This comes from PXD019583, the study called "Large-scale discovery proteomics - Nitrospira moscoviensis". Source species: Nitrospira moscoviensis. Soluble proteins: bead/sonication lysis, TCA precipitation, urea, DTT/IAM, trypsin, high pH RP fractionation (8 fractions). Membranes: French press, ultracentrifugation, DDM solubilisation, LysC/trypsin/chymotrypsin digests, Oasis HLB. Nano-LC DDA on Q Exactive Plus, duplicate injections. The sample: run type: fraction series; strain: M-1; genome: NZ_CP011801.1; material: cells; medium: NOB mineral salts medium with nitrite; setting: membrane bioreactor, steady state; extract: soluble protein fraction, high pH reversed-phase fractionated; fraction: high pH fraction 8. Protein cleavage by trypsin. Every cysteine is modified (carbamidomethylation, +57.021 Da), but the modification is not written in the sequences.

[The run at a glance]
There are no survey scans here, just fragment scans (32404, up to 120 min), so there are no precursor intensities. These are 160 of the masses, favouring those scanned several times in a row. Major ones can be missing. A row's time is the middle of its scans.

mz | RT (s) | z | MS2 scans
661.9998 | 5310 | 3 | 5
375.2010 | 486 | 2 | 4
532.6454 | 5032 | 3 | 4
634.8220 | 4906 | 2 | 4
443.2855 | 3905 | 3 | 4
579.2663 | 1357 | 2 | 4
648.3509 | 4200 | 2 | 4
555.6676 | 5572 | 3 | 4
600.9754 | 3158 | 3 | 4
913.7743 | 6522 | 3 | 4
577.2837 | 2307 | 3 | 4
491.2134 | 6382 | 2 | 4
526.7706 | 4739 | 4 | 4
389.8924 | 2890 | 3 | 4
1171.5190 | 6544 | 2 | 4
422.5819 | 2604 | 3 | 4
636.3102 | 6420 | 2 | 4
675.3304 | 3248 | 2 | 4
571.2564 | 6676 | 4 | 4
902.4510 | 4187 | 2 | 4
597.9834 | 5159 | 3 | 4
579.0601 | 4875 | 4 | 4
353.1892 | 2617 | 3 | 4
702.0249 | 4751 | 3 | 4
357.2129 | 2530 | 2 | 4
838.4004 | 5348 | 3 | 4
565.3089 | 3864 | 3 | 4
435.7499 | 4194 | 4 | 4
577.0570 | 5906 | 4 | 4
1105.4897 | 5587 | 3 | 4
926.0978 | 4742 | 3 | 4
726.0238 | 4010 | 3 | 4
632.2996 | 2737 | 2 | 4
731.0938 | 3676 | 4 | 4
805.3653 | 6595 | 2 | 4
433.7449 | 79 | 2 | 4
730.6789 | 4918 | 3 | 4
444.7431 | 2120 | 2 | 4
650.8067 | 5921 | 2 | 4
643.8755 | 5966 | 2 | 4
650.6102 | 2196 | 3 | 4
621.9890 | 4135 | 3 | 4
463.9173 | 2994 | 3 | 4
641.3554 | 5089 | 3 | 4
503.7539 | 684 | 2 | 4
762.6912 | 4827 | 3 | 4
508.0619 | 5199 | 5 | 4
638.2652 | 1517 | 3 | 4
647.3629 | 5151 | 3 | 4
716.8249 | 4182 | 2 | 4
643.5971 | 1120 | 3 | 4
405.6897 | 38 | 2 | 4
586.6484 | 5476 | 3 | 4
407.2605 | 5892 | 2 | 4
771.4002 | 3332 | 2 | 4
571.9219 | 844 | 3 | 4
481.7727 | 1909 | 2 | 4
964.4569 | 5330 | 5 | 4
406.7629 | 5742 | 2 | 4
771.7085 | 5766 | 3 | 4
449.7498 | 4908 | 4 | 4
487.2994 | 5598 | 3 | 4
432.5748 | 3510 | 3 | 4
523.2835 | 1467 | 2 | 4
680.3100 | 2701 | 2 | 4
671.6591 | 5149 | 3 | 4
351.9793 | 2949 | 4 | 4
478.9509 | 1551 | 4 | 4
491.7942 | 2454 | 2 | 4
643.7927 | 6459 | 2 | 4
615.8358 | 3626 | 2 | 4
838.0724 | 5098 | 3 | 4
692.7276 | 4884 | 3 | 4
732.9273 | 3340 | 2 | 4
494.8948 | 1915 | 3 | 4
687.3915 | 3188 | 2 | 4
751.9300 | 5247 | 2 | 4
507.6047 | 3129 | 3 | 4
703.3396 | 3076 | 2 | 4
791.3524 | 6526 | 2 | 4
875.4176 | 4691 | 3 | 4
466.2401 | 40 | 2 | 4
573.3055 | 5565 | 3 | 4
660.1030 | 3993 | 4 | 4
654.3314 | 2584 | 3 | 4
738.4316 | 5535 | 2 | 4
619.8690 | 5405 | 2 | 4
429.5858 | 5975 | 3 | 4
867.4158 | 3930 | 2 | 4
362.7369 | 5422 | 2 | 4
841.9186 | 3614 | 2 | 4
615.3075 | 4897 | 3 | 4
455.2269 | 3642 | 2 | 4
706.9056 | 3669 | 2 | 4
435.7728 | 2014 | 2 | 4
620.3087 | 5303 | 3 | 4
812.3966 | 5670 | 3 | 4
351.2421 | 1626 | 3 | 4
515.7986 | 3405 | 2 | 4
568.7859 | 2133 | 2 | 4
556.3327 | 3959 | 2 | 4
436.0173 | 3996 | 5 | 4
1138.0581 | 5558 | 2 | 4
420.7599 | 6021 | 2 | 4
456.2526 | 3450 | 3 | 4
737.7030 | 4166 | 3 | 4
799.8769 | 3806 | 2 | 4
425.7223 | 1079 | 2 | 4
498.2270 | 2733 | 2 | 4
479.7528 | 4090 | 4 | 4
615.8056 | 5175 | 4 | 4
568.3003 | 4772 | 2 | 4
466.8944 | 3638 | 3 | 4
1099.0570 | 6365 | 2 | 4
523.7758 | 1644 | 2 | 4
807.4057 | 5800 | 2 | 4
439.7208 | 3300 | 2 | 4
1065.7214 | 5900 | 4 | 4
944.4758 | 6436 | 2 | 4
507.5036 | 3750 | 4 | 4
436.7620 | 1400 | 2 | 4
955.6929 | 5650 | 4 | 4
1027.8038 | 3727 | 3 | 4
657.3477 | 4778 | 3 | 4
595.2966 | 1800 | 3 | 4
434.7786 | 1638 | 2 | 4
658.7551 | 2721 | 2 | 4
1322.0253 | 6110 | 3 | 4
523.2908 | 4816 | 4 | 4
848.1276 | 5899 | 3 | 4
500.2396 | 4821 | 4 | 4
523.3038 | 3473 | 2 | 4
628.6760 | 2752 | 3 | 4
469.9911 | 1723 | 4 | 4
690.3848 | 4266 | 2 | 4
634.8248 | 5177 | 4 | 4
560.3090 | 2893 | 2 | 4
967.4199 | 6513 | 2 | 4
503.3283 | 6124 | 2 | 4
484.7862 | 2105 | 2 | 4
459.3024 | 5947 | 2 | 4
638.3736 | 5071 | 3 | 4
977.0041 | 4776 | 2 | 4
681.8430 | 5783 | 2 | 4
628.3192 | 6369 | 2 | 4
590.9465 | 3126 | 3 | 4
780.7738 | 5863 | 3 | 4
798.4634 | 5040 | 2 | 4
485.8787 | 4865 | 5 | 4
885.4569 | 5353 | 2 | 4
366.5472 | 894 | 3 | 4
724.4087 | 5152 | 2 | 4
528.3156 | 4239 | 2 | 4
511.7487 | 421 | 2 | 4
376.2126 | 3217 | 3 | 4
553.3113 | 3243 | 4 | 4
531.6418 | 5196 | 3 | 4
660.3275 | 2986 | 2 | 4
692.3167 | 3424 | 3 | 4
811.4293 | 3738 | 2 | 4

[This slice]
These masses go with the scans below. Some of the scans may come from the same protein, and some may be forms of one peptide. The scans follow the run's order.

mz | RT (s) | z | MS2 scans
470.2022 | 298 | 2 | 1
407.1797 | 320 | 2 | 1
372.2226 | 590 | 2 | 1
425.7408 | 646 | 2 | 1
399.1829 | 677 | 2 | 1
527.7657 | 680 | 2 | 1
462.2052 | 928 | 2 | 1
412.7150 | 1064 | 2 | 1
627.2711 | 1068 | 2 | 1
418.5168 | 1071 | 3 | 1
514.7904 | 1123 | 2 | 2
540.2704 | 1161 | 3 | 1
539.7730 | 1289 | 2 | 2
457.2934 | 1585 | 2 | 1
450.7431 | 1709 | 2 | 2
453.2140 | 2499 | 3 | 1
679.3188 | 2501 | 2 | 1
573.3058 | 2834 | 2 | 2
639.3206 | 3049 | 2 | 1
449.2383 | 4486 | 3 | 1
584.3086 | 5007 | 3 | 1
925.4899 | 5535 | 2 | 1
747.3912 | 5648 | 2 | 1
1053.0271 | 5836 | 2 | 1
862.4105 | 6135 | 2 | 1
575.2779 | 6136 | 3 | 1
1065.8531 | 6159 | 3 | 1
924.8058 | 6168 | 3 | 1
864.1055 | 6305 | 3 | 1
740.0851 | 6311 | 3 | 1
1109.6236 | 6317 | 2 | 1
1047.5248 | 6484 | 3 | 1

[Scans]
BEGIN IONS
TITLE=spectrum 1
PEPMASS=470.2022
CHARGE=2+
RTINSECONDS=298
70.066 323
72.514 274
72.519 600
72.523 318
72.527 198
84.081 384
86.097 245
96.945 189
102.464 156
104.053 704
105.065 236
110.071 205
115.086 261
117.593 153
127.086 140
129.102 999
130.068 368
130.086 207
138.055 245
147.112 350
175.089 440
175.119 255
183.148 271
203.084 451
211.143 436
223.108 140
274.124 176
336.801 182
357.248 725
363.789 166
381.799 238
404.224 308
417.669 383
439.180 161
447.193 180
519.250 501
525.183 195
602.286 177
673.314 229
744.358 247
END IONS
Leading candidate: MAAM[+15.9949]DGATR 99%
Peak annotations: {"imm M": 104.053, "a2": 175.089, "y1": 175.119, "b2": 203.084, "b3": 274.124, "y4": 404.224, "y5": 519.250, "y6-CH4SO": 602.286, "y8-CH4SO": 744.358}

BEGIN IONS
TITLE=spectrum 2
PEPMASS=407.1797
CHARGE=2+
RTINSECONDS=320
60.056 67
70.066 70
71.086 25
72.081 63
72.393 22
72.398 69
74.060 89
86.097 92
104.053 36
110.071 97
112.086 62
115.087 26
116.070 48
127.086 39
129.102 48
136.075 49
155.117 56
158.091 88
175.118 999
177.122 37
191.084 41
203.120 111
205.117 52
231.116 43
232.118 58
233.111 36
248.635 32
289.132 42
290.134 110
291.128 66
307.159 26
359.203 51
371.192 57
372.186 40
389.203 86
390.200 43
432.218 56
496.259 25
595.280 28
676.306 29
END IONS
Leading candidate: M[+15.9949]AYGAER 95%
Peak annotations: {"imm M": 104.053, "imm R-NH3": 112.086, "imm Y": 136.075, "y1-NH3": 158.091, "y1": 175.118, "a2": 191.084, "y4": 432.218, "y5": 595.280}

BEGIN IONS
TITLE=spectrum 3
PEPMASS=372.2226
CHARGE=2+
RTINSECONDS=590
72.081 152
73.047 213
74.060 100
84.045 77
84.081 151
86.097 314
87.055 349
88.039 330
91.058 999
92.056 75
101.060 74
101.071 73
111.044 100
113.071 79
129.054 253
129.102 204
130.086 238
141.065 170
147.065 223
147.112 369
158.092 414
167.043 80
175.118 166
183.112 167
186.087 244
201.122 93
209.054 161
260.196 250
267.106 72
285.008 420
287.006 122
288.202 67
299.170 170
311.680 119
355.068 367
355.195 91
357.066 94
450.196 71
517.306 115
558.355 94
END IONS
Leading candidate: NAGQLIK 95%
Peak annotations: {"imm Q-NH3": 84.045, "imm K-NH3": 84.081, "imm L/I": 86.097, "a1": 87.055, "imm Q": 101.071, "y1-H2O": 129.102, "y1-NH3": 130.086, "y1": 147.112, "a2": 158.092, "b2": 186.087, "y2": 260.196, "int GQL": 299.170, "y5": 558.355}

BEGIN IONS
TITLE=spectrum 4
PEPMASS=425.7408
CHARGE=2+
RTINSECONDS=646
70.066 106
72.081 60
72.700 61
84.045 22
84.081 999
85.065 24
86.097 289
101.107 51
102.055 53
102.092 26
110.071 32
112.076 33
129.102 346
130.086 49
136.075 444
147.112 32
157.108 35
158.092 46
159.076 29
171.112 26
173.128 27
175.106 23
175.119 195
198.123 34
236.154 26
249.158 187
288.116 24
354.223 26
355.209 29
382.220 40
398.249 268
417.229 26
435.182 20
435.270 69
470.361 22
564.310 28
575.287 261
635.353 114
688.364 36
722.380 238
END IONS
Leading candidate: KSAEFLR 99%
Peak annotations: {"imm E-H2O": 84.045, "imm K-NH3": 84.081, "imm L/I": 86.097, "a1": 101.107, "imm E": 102.055, "y1-H2O": 157.108, "y1-NH3": 158.092, "y1": 175.119, "b2-H2O": 198.123, "int SAE": 288.116, "precursor-NH3++": 417.229, "int SAEF": 435.182, "y3": 435.270, "y4": 564.310, "y5": 635.353, "y6": 722.380}

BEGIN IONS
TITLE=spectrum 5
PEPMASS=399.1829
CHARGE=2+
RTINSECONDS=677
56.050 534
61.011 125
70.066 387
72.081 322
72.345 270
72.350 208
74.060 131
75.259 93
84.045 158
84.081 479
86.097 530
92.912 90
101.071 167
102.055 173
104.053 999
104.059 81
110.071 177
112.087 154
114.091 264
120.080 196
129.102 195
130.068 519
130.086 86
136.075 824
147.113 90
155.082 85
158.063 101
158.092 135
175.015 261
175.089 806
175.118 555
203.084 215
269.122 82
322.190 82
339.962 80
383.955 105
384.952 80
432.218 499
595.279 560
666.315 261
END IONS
Compared with scan 2, the neutral mass is about 15.99 Da lighter. Recurring here: that scan's y1, y4 and y5.
Leading candidate: MAYGAER 95%
Peak annotations: {"imm E-H2O": 84.045, "imm E": 102.055, "imm M": 104.053, "imm R-NH3": 112.087, "imm Y": 136.075, "y1-NH3": 158.092, "a2": 175.089, "y1": 175.118, "b2": 203.084, "y4": 432.218, "y5": 595.279, "y6": 666.315}

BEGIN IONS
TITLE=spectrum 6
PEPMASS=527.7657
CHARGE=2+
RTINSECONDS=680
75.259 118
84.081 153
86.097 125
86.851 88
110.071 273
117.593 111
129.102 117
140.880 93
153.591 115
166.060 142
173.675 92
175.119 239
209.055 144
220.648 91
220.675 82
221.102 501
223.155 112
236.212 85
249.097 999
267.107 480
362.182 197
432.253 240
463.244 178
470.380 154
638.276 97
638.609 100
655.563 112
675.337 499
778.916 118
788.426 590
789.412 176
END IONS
Leading candidate: EHINEGSIR 99%
Peak annotations: {"imm L/I": 86.097, "imm H": 110.071, "y1": 175.119, "b2-H2O": 249.097, "b2": 267.107, "b3-H2O": 362.182, "y4": 432.253, "y8++": 463.244, "y6": 675.337, "y7": 788.426}

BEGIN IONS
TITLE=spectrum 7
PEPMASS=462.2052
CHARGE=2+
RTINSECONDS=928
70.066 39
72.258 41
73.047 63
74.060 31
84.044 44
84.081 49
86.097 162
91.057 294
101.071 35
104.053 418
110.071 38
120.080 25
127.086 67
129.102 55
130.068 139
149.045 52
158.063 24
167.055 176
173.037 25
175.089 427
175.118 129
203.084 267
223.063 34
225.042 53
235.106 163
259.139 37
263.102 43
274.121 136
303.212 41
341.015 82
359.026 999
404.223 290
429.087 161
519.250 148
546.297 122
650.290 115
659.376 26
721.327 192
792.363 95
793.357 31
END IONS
Relative to scan 1, the neutral mass is about 15.99 Da lighter. Shared peaks include scan 1's b2, b3, y1, y4 and y5.
Leading candidate: MAAMDGATR 99%
Peak annotations: {"imm T": 74.060, "imm M": 104.053, "a2": 175.089, "y1": 175.118, "b2": 203.084, "y2-NH3": 259.139, "b3": 274.121, "y4": 404.223, "y5": 519.250, "y6": 650.290, "y7": 721.327, "y8": 792.363}

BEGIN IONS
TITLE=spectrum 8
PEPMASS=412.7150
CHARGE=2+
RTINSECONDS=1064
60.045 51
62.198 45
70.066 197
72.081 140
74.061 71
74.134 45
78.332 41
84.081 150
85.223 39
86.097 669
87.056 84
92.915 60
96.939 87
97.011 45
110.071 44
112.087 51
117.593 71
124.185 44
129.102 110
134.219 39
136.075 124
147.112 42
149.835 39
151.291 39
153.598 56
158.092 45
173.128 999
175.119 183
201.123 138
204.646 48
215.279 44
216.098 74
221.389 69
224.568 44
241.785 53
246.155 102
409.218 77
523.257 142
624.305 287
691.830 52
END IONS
Leading candidate: SLTNYAR 99%
Peak annotations: {"a1": 60.045, "imm T": 74.061, "imm L/I": 86.097, "imm N": 87.056, "imm R-NH3": 112.087, "imm Y": 136.075, "y1-NH3": 158.092, "a2": 173.128, "y1": 175.119, "b2": 201.123, "int TN": 216.098, "y2": 246.155, "y3": 409.218, "y4": 523.257, "y5": 624.305}

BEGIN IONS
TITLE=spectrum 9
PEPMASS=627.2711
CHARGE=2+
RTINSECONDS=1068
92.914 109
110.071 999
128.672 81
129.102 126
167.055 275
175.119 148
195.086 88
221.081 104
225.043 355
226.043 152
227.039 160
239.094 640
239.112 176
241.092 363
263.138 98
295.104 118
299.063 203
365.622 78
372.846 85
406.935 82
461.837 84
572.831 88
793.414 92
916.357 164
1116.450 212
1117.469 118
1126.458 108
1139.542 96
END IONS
Leading candidate: HTVSCEAMYR 90%
Peak annotations: {"imm H": 110.071, "y1": 175.119, "b2": 239.112, "b8": 916.357}

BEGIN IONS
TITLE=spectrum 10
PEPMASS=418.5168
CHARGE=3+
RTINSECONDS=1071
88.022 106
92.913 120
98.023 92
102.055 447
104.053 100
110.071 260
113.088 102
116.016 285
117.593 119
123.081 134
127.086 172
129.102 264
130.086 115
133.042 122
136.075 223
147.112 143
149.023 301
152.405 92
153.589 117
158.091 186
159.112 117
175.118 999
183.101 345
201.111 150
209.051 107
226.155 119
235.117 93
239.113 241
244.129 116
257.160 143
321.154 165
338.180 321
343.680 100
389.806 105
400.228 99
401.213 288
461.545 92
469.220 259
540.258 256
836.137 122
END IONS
Leading candidate: HTVSCEAMYR 99%
Peak annotations: {"imm E": 102.055, "imm M": 104.053, "imm H": 110.071, "imm C(cam)": 133.042, "imm Y": 136.075, "y1-NH3": 158.091, "y1": 175.118, "y3++": 235.117, "b2": 239.113, "y2-NH3": 321.154, "b3": 338.180, "y3": 469.220, "y4": 540.258}

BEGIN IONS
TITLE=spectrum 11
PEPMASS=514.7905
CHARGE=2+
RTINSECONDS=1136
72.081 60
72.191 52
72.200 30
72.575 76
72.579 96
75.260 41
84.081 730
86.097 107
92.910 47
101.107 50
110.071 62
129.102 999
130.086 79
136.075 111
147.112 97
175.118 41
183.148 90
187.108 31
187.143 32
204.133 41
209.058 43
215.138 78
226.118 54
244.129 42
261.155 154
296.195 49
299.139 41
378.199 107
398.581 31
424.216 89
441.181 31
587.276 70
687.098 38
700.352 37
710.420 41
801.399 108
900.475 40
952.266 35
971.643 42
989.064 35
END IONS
Leading candidate: KVTLYYNK 99%
Peak annotations: {"imm V": 72.081, "imm K-NH3": 84.081, "imm L/I": 86.097, "a1": 101.107, "y1-H2O": 129.102, "y1-NH3": 130.086, "imm Y": 136.075, "y1": 147.112, "y2-NH3": 244.129, "y2": 261.155, "int TLY": 378.199, "y3": 424.216, "y4": 587.276, "y5": 700.352, "y6": 801.399, "y7": 900.475}

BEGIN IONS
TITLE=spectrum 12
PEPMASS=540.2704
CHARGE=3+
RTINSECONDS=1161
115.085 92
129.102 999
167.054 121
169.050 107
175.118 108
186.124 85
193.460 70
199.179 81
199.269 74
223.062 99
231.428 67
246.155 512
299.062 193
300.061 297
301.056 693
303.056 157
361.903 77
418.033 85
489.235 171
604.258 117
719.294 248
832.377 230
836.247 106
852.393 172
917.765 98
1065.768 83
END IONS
Leading candidate: TGKGDSLKLDDGADAR 90%
Peak annotations: {"y1": 175.118, "y2": 246.155, "y5": 489.235, "y6": 604.258, "y7": 719.294, "y8": 832.377}

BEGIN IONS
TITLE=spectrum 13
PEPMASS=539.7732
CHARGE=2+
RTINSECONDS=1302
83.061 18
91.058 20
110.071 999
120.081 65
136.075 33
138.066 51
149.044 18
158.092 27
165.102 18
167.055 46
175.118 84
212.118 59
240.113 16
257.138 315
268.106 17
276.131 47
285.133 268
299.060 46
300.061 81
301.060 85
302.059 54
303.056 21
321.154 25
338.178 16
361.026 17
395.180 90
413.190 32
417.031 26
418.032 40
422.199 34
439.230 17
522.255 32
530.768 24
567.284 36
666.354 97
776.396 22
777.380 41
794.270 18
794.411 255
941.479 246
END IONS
Leading candidate: HFQVQTYR 99%
Peak annotations: {"imm H": 110.071, "imm F": 120.081, "imm Y": 136.075, "y1-NH3": 158.092, "y1": 175.118, "a2": 257.138, "int FQ": 276.131, "b2": 285.133, "y2-NH3": 321.154, "y2": 338.178, "b3-H2O": 395.180, "b3": 413.190, "y3-NH3": 422.199, "y3": 439.230, "precursor-H2O++": 530.768, "y4": 567.284, "y5": 666.354, "y6-H2O": 776.396, "y6-NH3": 777.380, "y6": 794.411, "y7": 941.479}

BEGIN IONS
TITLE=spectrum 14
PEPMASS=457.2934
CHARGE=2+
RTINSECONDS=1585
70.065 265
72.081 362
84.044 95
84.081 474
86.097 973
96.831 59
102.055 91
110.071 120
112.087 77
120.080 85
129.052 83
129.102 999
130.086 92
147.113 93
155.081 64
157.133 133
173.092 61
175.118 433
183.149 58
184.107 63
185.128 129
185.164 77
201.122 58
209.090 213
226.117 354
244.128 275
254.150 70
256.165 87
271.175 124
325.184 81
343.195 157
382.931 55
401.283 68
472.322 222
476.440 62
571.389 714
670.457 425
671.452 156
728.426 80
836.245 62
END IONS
Leading candidate: DKVVALIR 99%
Peak annotations: {"imm V": 72.081, "imm K-NH3": 84.081, "imm L/I": 86.097, "imm R-NH3": 112.087, "int AL-CO": 157.133, "y1": 175.118, "int AL": 185.128, "b2-H2O": 226.117, "b2": 244.128, "y2-NH3": 271.175, "b3-H2O": 325.184, "b3": 343.195, "y3": 401.283, "y4": 472.322, "y5": 571.389, "y6": 670.457}

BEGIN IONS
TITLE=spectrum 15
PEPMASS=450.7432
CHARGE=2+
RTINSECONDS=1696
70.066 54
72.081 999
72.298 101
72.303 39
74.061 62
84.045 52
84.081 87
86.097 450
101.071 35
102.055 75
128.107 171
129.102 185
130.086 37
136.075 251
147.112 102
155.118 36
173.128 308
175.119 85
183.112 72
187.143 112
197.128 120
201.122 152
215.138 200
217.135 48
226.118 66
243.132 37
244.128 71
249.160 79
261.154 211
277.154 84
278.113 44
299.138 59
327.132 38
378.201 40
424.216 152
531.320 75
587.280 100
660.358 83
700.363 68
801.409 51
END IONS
Relative to scan 11, this peptide measures about 128.09 Da lighter. Recurring here: scan 11's y1, y2, y3, y4, y5 and y6.
Leading candidate: VTLYYNK 99%
Peak annotations: {"imm V": 72.081, "imm T": 74.061, "imm K-NH3": 84.081, "imm L/I": 86.097, "y1-H2O": 129.102, "y1-NH3": 130.086, "imm Y": 136.075, "y1": 147.112, "a2": 173.128, "b2-H2O": 183.112, "int TL-CO": 187.143, "int TL-H2O": 197.128, "b2": 201.122, "int TL": 215.138, "y2-NH3": 244.128, "int LY-CO": 249.160, "y2": 261.154, "int LY": 277.154, "int YN": 278.113, "int YY-CO": 299.138, "int YY": 327.132, "int TLY": 378.201, "y3": 424.216, "y4": 587.280, "y5": 700.363, "y6": 801.409}

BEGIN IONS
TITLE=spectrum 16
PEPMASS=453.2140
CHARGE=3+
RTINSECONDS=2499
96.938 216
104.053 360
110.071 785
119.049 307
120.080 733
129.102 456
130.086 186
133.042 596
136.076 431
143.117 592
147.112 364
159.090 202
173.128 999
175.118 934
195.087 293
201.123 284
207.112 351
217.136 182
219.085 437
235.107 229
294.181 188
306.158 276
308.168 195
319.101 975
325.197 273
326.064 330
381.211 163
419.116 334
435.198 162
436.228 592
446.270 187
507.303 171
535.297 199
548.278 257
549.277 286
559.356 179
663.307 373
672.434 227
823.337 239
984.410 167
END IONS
Leading candidate: HGLQVCDIEMR 99%
Peak annotations: {"imm M": 104.053, "imm H": 110.071, "imm C(cam)": 133.042, "y1": 175.118, "b2": 195.087, "y2": 306.158, "b3": 308.168, "y3": 435.198, "b4": 436.228, "a5": 507.303, "b5": 535.297, "y4": 548.278, "y5": 663.307, "y6": 823.337}

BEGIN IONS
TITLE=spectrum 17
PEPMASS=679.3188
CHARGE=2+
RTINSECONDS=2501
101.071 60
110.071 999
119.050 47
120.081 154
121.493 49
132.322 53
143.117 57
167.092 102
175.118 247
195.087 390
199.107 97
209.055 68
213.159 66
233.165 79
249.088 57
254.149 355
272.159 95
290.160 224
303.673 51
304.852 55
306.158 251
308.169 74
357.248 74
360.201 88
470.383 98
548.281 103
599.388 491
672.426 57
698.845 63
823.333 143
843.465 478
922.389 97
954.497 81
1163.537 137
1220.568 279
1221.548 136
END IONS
Same neutral mass as scan 16, at another charge and at about the same time. Recurring here: that scan's b2, b3, y1, y2, y4 and y6.
Leading candidate: HGLQVCDIEMR 99%
Peak annotations: {"imm Q": 101.071, "imm H": 110.071, "a2": 167.092, "y1": 175.118, "b2": 195.087, "b3-H2O": 290.160, "y2": 306.158, "b3": 308.169, "y4": 548.281, "y6": 823.333, "y7": 922.389, "y9": 1163.537, "y10": 1220.568}

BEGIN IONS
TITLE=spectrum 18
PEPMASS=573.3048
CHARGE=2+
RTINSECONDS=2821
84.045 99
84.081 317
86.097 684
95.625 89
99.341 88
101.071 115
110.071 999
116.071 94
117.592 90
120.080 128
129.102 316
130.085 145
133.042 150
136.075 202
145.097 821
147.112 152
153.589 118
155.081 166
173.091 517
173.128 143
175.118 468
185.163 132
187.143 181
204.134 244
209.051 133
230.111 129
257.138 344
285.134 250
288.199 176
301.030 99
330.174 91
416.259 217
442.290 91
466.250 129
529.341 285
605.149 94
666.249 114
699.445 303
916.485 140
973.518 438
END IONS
Leading candidate: TAGGCGLLQLR 99%
Peak annotations: {"imm Q-NH3": 84.045, "imm L/I": 86.097, "imm Q": 101.071, "imm C(cam)": 133.042, "a2": 145.097, "b2-H2O": 155.081, "b2": 173.091, "y1": 175.118, "b3": 230.111, "y2": 288.199, "y3": 416.259, "y4": 529.341, "y6": 699.445, "y9": 973.518}

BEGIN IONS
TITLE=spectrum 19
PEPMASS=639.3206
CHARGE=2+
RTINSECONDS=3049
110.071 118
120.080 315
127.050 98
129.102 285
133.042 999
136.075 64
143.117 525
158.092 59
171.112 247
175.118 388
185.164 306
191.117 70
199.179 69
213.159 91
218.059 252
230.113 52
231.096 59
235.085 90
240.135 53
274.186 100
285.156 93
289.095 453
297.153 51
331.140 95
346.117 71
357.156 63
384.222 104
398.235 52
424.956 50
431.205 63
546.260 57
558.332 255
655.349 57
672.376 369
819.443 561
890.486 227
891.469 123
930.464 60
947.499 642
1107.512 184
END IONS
Leading candidate: GLCGAFNGNIVR 99%
Peak annotations: {"imm F": 120.080, "imm C(cam)": 133.042, "a2": 143.117, "y1-NH3": 158.092, "b2": 171.112, "y1": 175.118, "int IV-CO": 185.164, "int IV": 213.159, "int CG": 218.059, "y2": 274.186, "int GNI": 285.156, "int CGA": 289.095, "b3": 331.140, "int GNIV": 384.222, "y5": 558.332, "y6-NH3": 655.349, "y6": 672.376, "y7": 819.443, "y8": 890.486, "y9": 947.499}

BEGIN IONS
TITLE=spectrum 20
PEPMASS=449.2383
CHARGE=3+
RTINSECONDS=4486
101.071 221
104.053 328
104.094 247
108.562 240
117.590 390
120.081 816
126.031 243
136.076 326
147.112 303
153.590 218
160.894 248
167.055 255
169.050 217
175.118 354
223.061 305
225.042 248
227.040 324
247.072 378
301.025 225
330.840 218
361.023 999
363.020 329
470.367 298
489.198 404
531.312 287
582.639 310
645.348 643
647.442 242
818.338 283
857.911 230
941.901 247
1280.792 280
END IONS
Leading candidate: ELMDIVGGAEALK 90%
Peak annotations: {"imm M": 104.053, "y1": 147.112, "b4": 489.198, "y5": 531.312, "y7": 645.348}

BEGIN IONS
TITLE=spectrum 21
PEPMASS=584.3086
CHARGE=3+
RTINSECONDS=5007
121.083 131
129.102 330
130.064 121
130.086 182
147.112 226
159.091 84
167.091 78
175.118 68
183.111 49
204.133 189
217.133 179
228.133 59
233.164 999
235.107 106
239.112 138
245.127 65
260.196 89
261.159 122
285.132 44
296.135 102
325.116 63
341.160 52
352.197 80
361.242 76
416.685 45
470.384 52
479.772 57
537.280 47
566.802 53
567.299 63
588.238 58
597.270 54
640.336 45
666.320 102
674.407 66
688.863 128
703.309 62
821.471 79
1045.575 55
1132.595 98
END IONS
Leading candidate: FINPFSSHFEIATLK 99%
Peak annotations: {"y1-H2O": 129.102, "y1-NH3": 130.086, "y1": 147.112, "int PF-CO": 217.133, "int IN": 228.133, "a2": 233.164, "int FS": 235.107, "int PF": 245.127, "y2": 260.196, "b2": 261.159, "int HF": 285.132, "y3": 361.242, "y8++": 479.772, "y10++": 566.802, "y10++ iso1": 567.299, "y11++": 640.336, "y6": 674.407, "y12++": 688.863, "y7": 821.471, "y10": 1132.595}

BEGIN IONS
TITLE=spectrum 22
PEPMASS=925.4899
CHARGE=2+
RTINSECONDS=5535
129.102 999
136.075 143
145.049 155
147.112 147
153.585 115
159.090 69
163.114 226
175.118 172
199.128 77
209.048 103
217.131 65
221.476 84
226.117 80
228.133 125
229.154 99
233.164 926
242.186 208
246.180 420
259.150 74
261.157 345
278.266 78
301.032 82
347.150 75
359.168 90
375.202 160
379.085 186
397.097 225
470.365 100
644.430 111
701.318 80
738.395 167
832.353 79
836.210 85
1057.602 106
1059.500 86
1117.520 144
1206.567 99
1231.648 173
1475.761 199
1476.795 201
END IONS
Compared with scan 21, this peptide measures about 99.06 Da heavier. The peaks in common include scan 21's b2. Shifted by that mass, divided by the ion's charge: scan 21's y1 to 246.180 (y2 here), y10 to 1231.648 (y11 here), y12++ to 738.395 (y13++ here).
Leading candidate: FINPFSSHFEIATLKV 90%
Peak annotations: {"int IN": 228.133, "y2-NH3": 229.154, "a2": 233.164, "int LK": 242.186, "y2": 246.180, "b2": 261.157, "int NPF": 359.168, "b3": 375.202, "y6": 644.430, "y13++": 738.395, "y9": 1057.602, "b9-H2O": 1059.500, "b10": 1206.567, "y11": 1231.648, "y13": 1475.761}

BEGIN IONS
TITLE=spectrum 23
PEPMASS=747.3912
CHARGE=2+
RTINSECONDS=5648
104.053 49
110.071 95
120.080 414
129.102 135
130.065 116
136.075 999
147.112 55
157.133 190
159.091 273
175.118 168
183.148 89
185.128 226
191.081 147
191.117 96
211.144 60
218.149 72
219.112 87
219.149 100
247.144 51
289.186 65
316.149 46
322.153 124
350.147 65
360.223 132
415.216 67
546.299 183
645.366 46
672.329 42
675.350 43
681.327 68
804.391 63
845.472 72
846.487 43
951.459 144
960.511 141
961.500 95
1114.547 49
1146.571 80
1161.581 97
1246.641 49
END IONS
Leading candidate: LAYWDSLVWAAAK 99%
Peak annotations: {"y1-H2O": 129.102, "imm Y": 136.075, "y1": 147.112, "a2": 157.133, "imm W": 159.091, "b2": 185.128, "y2": 218.149, "y3": 289.186, "int DSL": 316.149, "int YW-CO": 322.153, "int YW": 350.147, "y4": 360.223, "int DSLV": 415.216, "y5": 546.299, "y6": 645.366, "y9": 960.511}

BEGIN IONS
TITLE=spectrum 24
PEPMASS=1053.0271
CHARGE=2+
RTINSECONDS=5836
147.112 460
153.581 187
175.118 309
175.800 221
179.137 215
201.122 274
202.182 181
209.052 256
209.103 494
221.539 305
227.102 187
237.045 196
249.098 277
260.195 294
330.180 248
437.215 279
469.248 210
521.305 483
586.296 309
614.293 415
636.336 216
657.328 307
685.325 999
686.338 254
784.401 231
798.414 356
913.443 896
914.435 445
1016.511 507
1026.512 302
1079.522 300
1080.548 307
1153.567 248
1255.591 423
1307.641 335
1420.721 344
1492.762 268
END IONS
Leading candidate: LSFEHALDIGGDLTDNFIK 99%
Peak annotations: {"y1": 147.112, "b2": 201.122, "int HA": 209.103, "y2": 260.195, "b3-H2O": 330.180, "y4": 521.305, "a5": 586.296, "b5": 614.293, "y5": 636.336, "a6": 657.328, "b6": 685.325, "b7": 798.414, "b8": 913.443, "b17-H2O++": 914.435, "b9": 1026.512, "y10": 1079.522, "b12": 1255.591, "y12": 1307.641, "y13": 1420.721}

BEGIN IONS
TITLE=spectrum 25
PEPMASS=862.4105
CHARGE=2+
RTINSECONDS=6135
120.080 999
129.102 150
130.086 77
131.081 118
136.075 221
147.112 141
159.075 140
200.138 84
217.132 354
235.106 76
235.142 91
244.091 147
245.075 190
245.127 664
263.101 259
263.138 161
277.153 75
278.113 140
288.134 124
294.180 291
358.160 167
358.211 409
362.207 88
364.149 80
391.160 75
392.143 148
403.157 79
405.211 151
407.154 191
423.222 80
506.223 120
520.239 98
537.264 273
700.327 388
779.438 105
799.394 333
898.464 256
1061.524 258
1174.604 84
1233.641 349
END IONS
Leading candidate: GTFDELYVVYNEFK 99%
Peak annotations: {"imm F": 120.080, "y1-H2O": 129.102, "y1-NH3": 130.086, "a2": 131.081, "imm Y": 136.075, "y1": 147.112, "b2": 159.075, "int FD-CO": 235.106, "int YV-CO": 235.142, "int NE": 244.091, "int DE": 245.075, "int FD": 263.101, "int YV": 263.138, "y2-NH3": 277.153, "int YN": 278.113, "b3-H2O": 288.134, "y2": 294.180, "int DEL": 358.160, "int YVV": 362.207, "int TFD": 364.149, "int NEF": 391.160, "int FDE": 392.143, "b4-H2O": 403.157, "y3-H2O": 405.211, "int YNE": 407.154, "y3": 423.222, "int VYNE": 506.223, "y4-NH3": 520.239, "y4": 537.264, "y5": 700.327, "y6": 799.394, "y7": 898.464, "y8": 1061.524, "y9": 1174.604}

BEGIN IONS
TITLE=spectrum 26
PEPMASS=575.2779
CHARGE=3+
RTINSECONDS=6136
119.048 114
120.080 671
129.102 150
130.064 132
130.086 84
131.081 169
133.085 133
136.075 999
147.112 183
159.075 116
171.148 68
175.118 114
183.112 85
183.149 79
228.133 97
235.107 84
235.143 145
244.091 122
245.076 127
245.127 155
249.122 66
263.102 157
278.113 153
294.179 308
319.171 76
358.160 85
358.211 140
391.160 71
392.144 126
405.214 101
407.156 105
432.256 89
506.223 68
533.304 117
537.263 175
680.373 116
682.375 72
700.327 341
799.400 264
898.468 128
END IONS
Same neutral mass as scan 25, in a different charge state and at about the same time. Shared peaks include scan 25's b2, y1, y2, y4, y5, y6 and y7.
Leading candidate: GTFDELYVVYNEFK 99%
Peak annotations: {"imm F": 120.080, "y1-H2O": 129.102, "y1-NH3": 130.086, "a2": 131.081, "imm Y": 136.075, "y1": 147.112, "b2": 159.075, "int FD-CO": 235.107, "int NE": 244.091, "int DE": 245.076, "int TF": 249.122, "int FD": 263.102, "int YN": 278.113, "y2": 294.179, "int DEL": 358.160, "int NEF": 391.160, "int FDE": 392.144, "y3-H2O": 405.214, "int YNE": 407.156, "int VYNE": 506.223, "y4": 537.263, "y5": 700.327, "y6": 799.400, "y7": 898.468}

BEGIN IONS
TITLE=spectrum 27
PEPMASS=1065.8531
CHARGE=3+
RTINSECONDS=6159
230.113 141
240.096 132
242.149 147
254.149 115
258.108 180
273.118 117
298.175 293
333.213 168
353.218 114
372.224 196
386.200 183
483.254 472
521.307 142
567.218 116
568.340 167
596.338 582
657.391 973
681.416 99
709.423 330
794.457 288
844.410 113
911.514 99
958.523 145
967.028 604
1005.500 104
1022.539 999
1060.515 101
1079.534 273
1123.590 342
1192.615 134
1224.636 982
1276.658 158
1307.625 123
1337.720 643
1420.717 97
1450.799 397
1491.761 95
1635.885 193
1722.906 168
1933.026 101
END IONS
Against scan 24, the neutral mass is about 1090.50 Da heavier. Recurring here: that scan's y4, y10 and y13.
Leading candidate: QEWTGVFDKLSFEHALDIGGDLTDNFIK 90%
Peak annotations: {"a2": 230.113, "b2-H2O": 240.096, "b2": 258.108, "y4": 521.307, "y10": 1079.534, "y11": 1192.615, "y13": 1420.717, "y14": 1491.761}

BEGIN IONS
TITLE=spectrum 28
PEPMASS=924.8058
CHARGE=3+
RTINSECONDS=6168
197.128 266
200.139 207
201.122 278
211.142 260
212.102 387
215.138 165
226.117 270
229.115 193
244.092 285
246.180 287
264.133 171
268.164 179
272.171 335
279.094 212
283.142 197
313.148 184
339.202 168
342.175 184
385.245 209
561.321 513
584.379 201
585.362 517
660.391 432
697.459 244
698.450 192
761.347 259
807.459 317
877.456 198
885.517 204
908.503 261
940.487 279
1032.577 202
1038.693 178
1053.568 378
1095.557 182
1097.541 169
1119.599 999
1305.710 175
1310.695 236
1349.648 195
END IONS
Leading candidate: AKVITAIGMFYDLDDPNTFVSDIVK 99%
Peak annotations: {"int IT-H2O": 197.128, "b2": 200.139, "int DL-CO": 201.122, "int PN": 212.102, "int IT": 215.138, "int DL": 229.115, "y2": 246.180, "int YD": 279.094, "int PNT": 313.148, "int VITA": 385.245, "y5": 561.321, "b6": 584.379, "y6": 660.391, "b7": 697.459, "y7": 807.459, "b9": 885.517, "y8": 908.503, "b10": 1032.577, "b20-H2O++": 1097.541, "y10": 1119.599, "y12": 1349.648}

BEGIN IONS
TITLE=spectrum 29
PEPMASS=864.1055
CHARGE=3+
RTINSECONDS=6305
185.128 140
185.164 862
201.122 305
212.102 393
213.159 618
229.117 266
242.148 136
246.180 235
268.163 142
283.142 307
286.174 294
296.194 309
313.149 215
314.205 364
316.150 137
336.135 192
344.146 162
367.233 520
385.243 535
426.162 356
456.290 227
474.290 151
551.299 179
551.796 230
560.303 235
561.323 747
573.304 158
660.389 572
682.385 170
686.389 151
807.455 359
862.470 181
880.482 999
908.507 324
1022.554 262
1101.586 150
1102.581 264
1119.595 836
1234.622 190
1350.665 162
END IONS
Leading candidate: VITAIGM[+15.9949]FYDLDDPNTFVSDIVK via the M+1 peak 90%
Peak annotations: {"int AI": 185.128, "a2": 185.164, "int DL-CO": 201.122, "int PN": 212.102, "b2": 213.159, "int DL": 229.117, "int AIG": 242.148, "y2": 246.180, "int ITA-H2O": 268.163, "int ITA": 286.174, "b3-H2O": 296.194, "int PNT": 313.149, "b3": 314.205, "int SDI": 316.150, "int DLD": 344.146, "b4-H2O": 367.233, "b4": 385.243, "int FYD": 426.162, "y4": 474.290, "y10-H2O++": 551.299, "y10-NH3++": 551.796, "y10++": 560.303, "y5": 561.323, "y6": 660.389, "y7": 807.455, "y8": 908.507, "y9": 1022.554, "y10-H2O": 1101.586, "y10-NH3": 1102.581, "y10": 1119.595, "y11": 1234.622}

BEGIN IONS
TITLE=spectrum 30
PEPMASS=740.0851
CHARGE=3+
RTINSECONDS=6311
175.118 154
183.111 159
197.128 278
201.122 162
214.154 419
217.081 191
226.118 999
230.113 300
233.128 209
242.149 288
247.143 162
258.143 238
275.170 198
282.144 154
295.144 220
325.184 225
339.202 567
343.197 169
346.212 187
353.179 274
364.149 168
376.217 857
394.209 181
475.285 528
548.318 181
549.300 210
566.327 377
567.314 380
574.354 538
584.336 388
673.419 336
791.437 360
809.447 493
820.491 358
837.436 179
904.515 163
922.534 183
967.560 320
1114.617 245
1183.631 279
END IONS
Leading candidate: QIGALTPQILSEFFVVVTQK 99%
Peak annotations: {"int LS-H2O": 183.111, "int LS": 201.122, "a2": 214.154, "int SE": 217.081, "int PQ": 226.118, "int TQ": 230.113, "b2": 242.149, "int FV": 247.143, "y2-NH3": 258.143, "y2": 275.170, "b3-NH3": 282.144, "int FF": 295.144, "int PQI": 339.202, "int GALT": 343.197, "int FVV": 346.212, "b4-NH3": 353.179, "int SEF": 364.149, "y3": 376.217, "int FFV": 394.209, "y4": 475.285, "b6-H2O": 566.327, "b6-NH3": 567.314, "y5": 574.354, "b6": 584.336, "y6": 673.419, "b8-H2O": 791.437, "b8": 809.447, "y7": 820.491, "b9-H2O": 904.515, "b9": 922.534, "y8": 967.560, "y10": 1183.631}

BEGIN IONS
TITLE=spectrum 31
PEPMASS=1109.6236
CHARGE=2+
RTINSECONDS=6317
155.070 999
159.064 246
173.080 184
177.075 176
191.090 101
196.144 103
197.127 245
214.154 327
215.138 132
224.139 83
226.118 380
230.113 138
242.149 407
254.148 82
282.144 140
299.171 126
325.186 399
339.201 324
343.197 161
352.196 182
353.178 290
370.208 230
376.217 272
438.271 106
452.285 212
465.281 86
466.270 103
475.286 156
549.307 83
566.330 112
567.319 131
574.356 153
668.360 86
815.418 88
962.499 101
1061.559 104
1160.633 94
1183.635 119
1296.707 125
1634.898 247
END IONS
The same neutral mass as scan 30, at another charge and at about the same time. Recurring here: that scan's b2, y3, y4, y5 and y10.
Leading candidate: QIGALTPQILSEFFVVVTQK 90%
Peak annotations: {"int LT-H2O": 197.127, "a2": 214.154, "int LT": 215.138, "b2-H2O": 224.139, "int PQ": 226.118, "int TQ": 230.113, "b2": 242.149, "b3-NH3": 282.144, "b3": 299.171, "int PQI": 339.201, "int GALT": 343.197, "b4-H2O": 352.196, "b4-NH3": 353.178, "b4": 370.208, "y3": 376.217, "int PQIL": 452.285, "b5-H2O": 465.281, "b5-NH3": 466.270, "y4": 475.286, "b6-H2O": 566.330, "b6-NH3": 567.319, "y5": 574.356, "int PQILSE": 668.360, "y10": 1183.635, "y11": 1296.707, "y14": 1634.898}

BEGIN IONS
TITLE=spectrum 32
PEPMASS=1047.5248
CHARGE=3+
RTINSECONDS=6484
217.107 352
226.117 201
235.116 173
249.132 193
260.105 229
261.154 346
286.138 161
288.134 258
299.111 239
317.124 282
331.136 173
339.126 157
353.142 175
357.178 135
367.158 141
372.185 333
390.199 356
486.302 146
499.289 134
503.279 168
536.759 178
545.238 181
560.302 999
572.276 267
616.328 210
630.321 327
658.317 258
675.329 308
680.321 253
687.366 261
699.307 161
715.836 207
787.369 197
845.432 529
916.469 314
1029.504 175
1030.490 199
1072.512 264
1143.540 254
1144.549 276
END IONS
Leading candidate: VCGASDLVSILSLGELYVSDFLDAPDKEK 60% / another sequence or form 40%
Peak annotations: {"b2": 260.105, "b3": 317.124, "y5": 616.328, "y6": 687.366}

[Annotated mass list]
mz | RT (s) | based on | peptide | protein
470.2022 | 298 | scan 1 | MAAM[+15.9949]DGATR | atpG
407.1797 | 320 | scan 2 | M[+15.9949]AYGAER | C-methyltransferase (A0A0K2GGB2)
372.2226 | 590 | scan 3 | NAGQLIK | atpG
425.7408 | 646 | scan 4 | KSAEFLR | atpG
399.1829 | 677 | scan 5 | MAYGAER | C-methyltransferase (A0A0K2GGB2)
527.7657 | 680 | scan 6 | EHINEGSIR | C-methyltransferase (A0A0K2GGB2)
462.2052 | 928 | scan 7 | MAAMDGATR | atpG
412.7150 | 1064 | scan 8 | SLTNYAR | PIN domain-containing protein (A0A0K2GF36)
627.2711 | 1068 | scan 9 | HTVSCEAMYR | C-methyltransferase (A0A0K2GGB2)
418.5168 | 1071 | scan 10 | HTVSCEAMYR | C-methyltransferase (A0A0K2GGB2)
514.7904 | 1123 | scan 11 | KVTLYYNK | atpG
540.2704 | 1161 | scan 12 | TGKGDSLKLDDGADAR | C-methyltransferase (A0A0K2GGB2)
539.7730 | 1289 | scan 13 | HFQVQTYR | atpG
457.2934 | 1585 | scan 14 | DKVVALIR | C-methyltransferase (A0A0K2GGB2)
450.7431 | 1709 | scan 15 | VTLYYNK | atpG
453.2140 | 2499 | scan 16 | HGLQVCDIEMR | C-methyltransferase (A0A0K2GGB2)
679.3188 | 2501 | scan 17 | HGLQVCDIEMR | C-methyltransferase (A0A0K2GGB2)
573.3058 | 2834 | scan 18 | TAGGCGLLQLR | C-methyltransferase (A0A0K2GGB2)
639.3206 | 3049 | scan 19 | GLCGAFNGNIVR | atpG
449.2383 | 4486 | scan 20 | ELMDIVGGAEALK | atpG
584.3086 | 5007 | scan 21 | FINPFSSHFEIATLK | PIN domain-containing protein (A0A0K2GF36)
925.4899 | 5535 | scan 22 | FINPFSSHFEIATLKV | PIN domain-containing protein (A0A0K2GF36)
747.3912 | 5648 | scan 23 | LAYWDSLVWAAAK | PIN domain-containing protein (A0A0K2GF36)
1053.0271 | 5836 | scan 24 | LSFEHALDIGGDLTDNFIK | atpG
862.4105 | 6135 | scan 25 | GTFDELYVVYNEFK | atpG
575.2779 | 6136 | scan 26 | GTFDELYVVYNEFK | atpG
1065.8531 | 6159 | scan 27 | QEWTGVFDKLSFEHALDIGGDLTDNFIK | atpG
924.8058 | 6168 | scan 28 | AKVITAIGMFYDLDDPNTFVSDIVK | C-methyltransferase (A0A0K2GGB2)
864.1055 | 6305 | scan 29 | VITAIGM[+15.9949]FYDLDDPNTFVSDIVK via the M+1 peak | C-methyltransferase (A0A0K2GGB2)
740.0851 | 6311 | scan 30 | QIGALTPQILSEFFVVVTQK | PIN domain-containing protein (A0A0K2GF36)
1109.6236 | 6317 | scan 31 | QIGALTPQILSEFFVVVTQK | PIN domain-containing protein (A0A0K2GF36)
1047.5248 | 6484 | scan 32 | VCGASDLVSILSLGELYVSDFLDAPDKEK (uncertain) | C-methyltransferase (A0A0K2GGB2), if the peptide is right

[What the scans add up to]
- Scans 1, 3, 4, 7, 11, 13, 15, 19, 20, 24, 25, 26 and 27: 11 peptides of ATP synthase gamma chain (atpG, A0A0K2G6Y5). These scans cover residues 86-104, 135-176, 227-234, 248-271 and 280-292 of its 292 residues.
- Scans 2, 5, 6, 9, 10, 12, 14, 16, 17, 18, 28 and 29: 9 peptides of C-methyltransferase (NITMOv2_3502, A0A0K2GGB2). These scans cover residues 56-76, 164-195, 242-261, 267-282 and 313-320 of its 425 residues. Scan 32 may belong here too.
- Scans 8, 21, 22, 23, 30 and 31: 5 peptides of PIN domain-containing protein (NITMOv2_3055, A0A0K2GF36). These scans cover residues 40-59, 72-78, 102-114 and 137-152 of its 152 residues.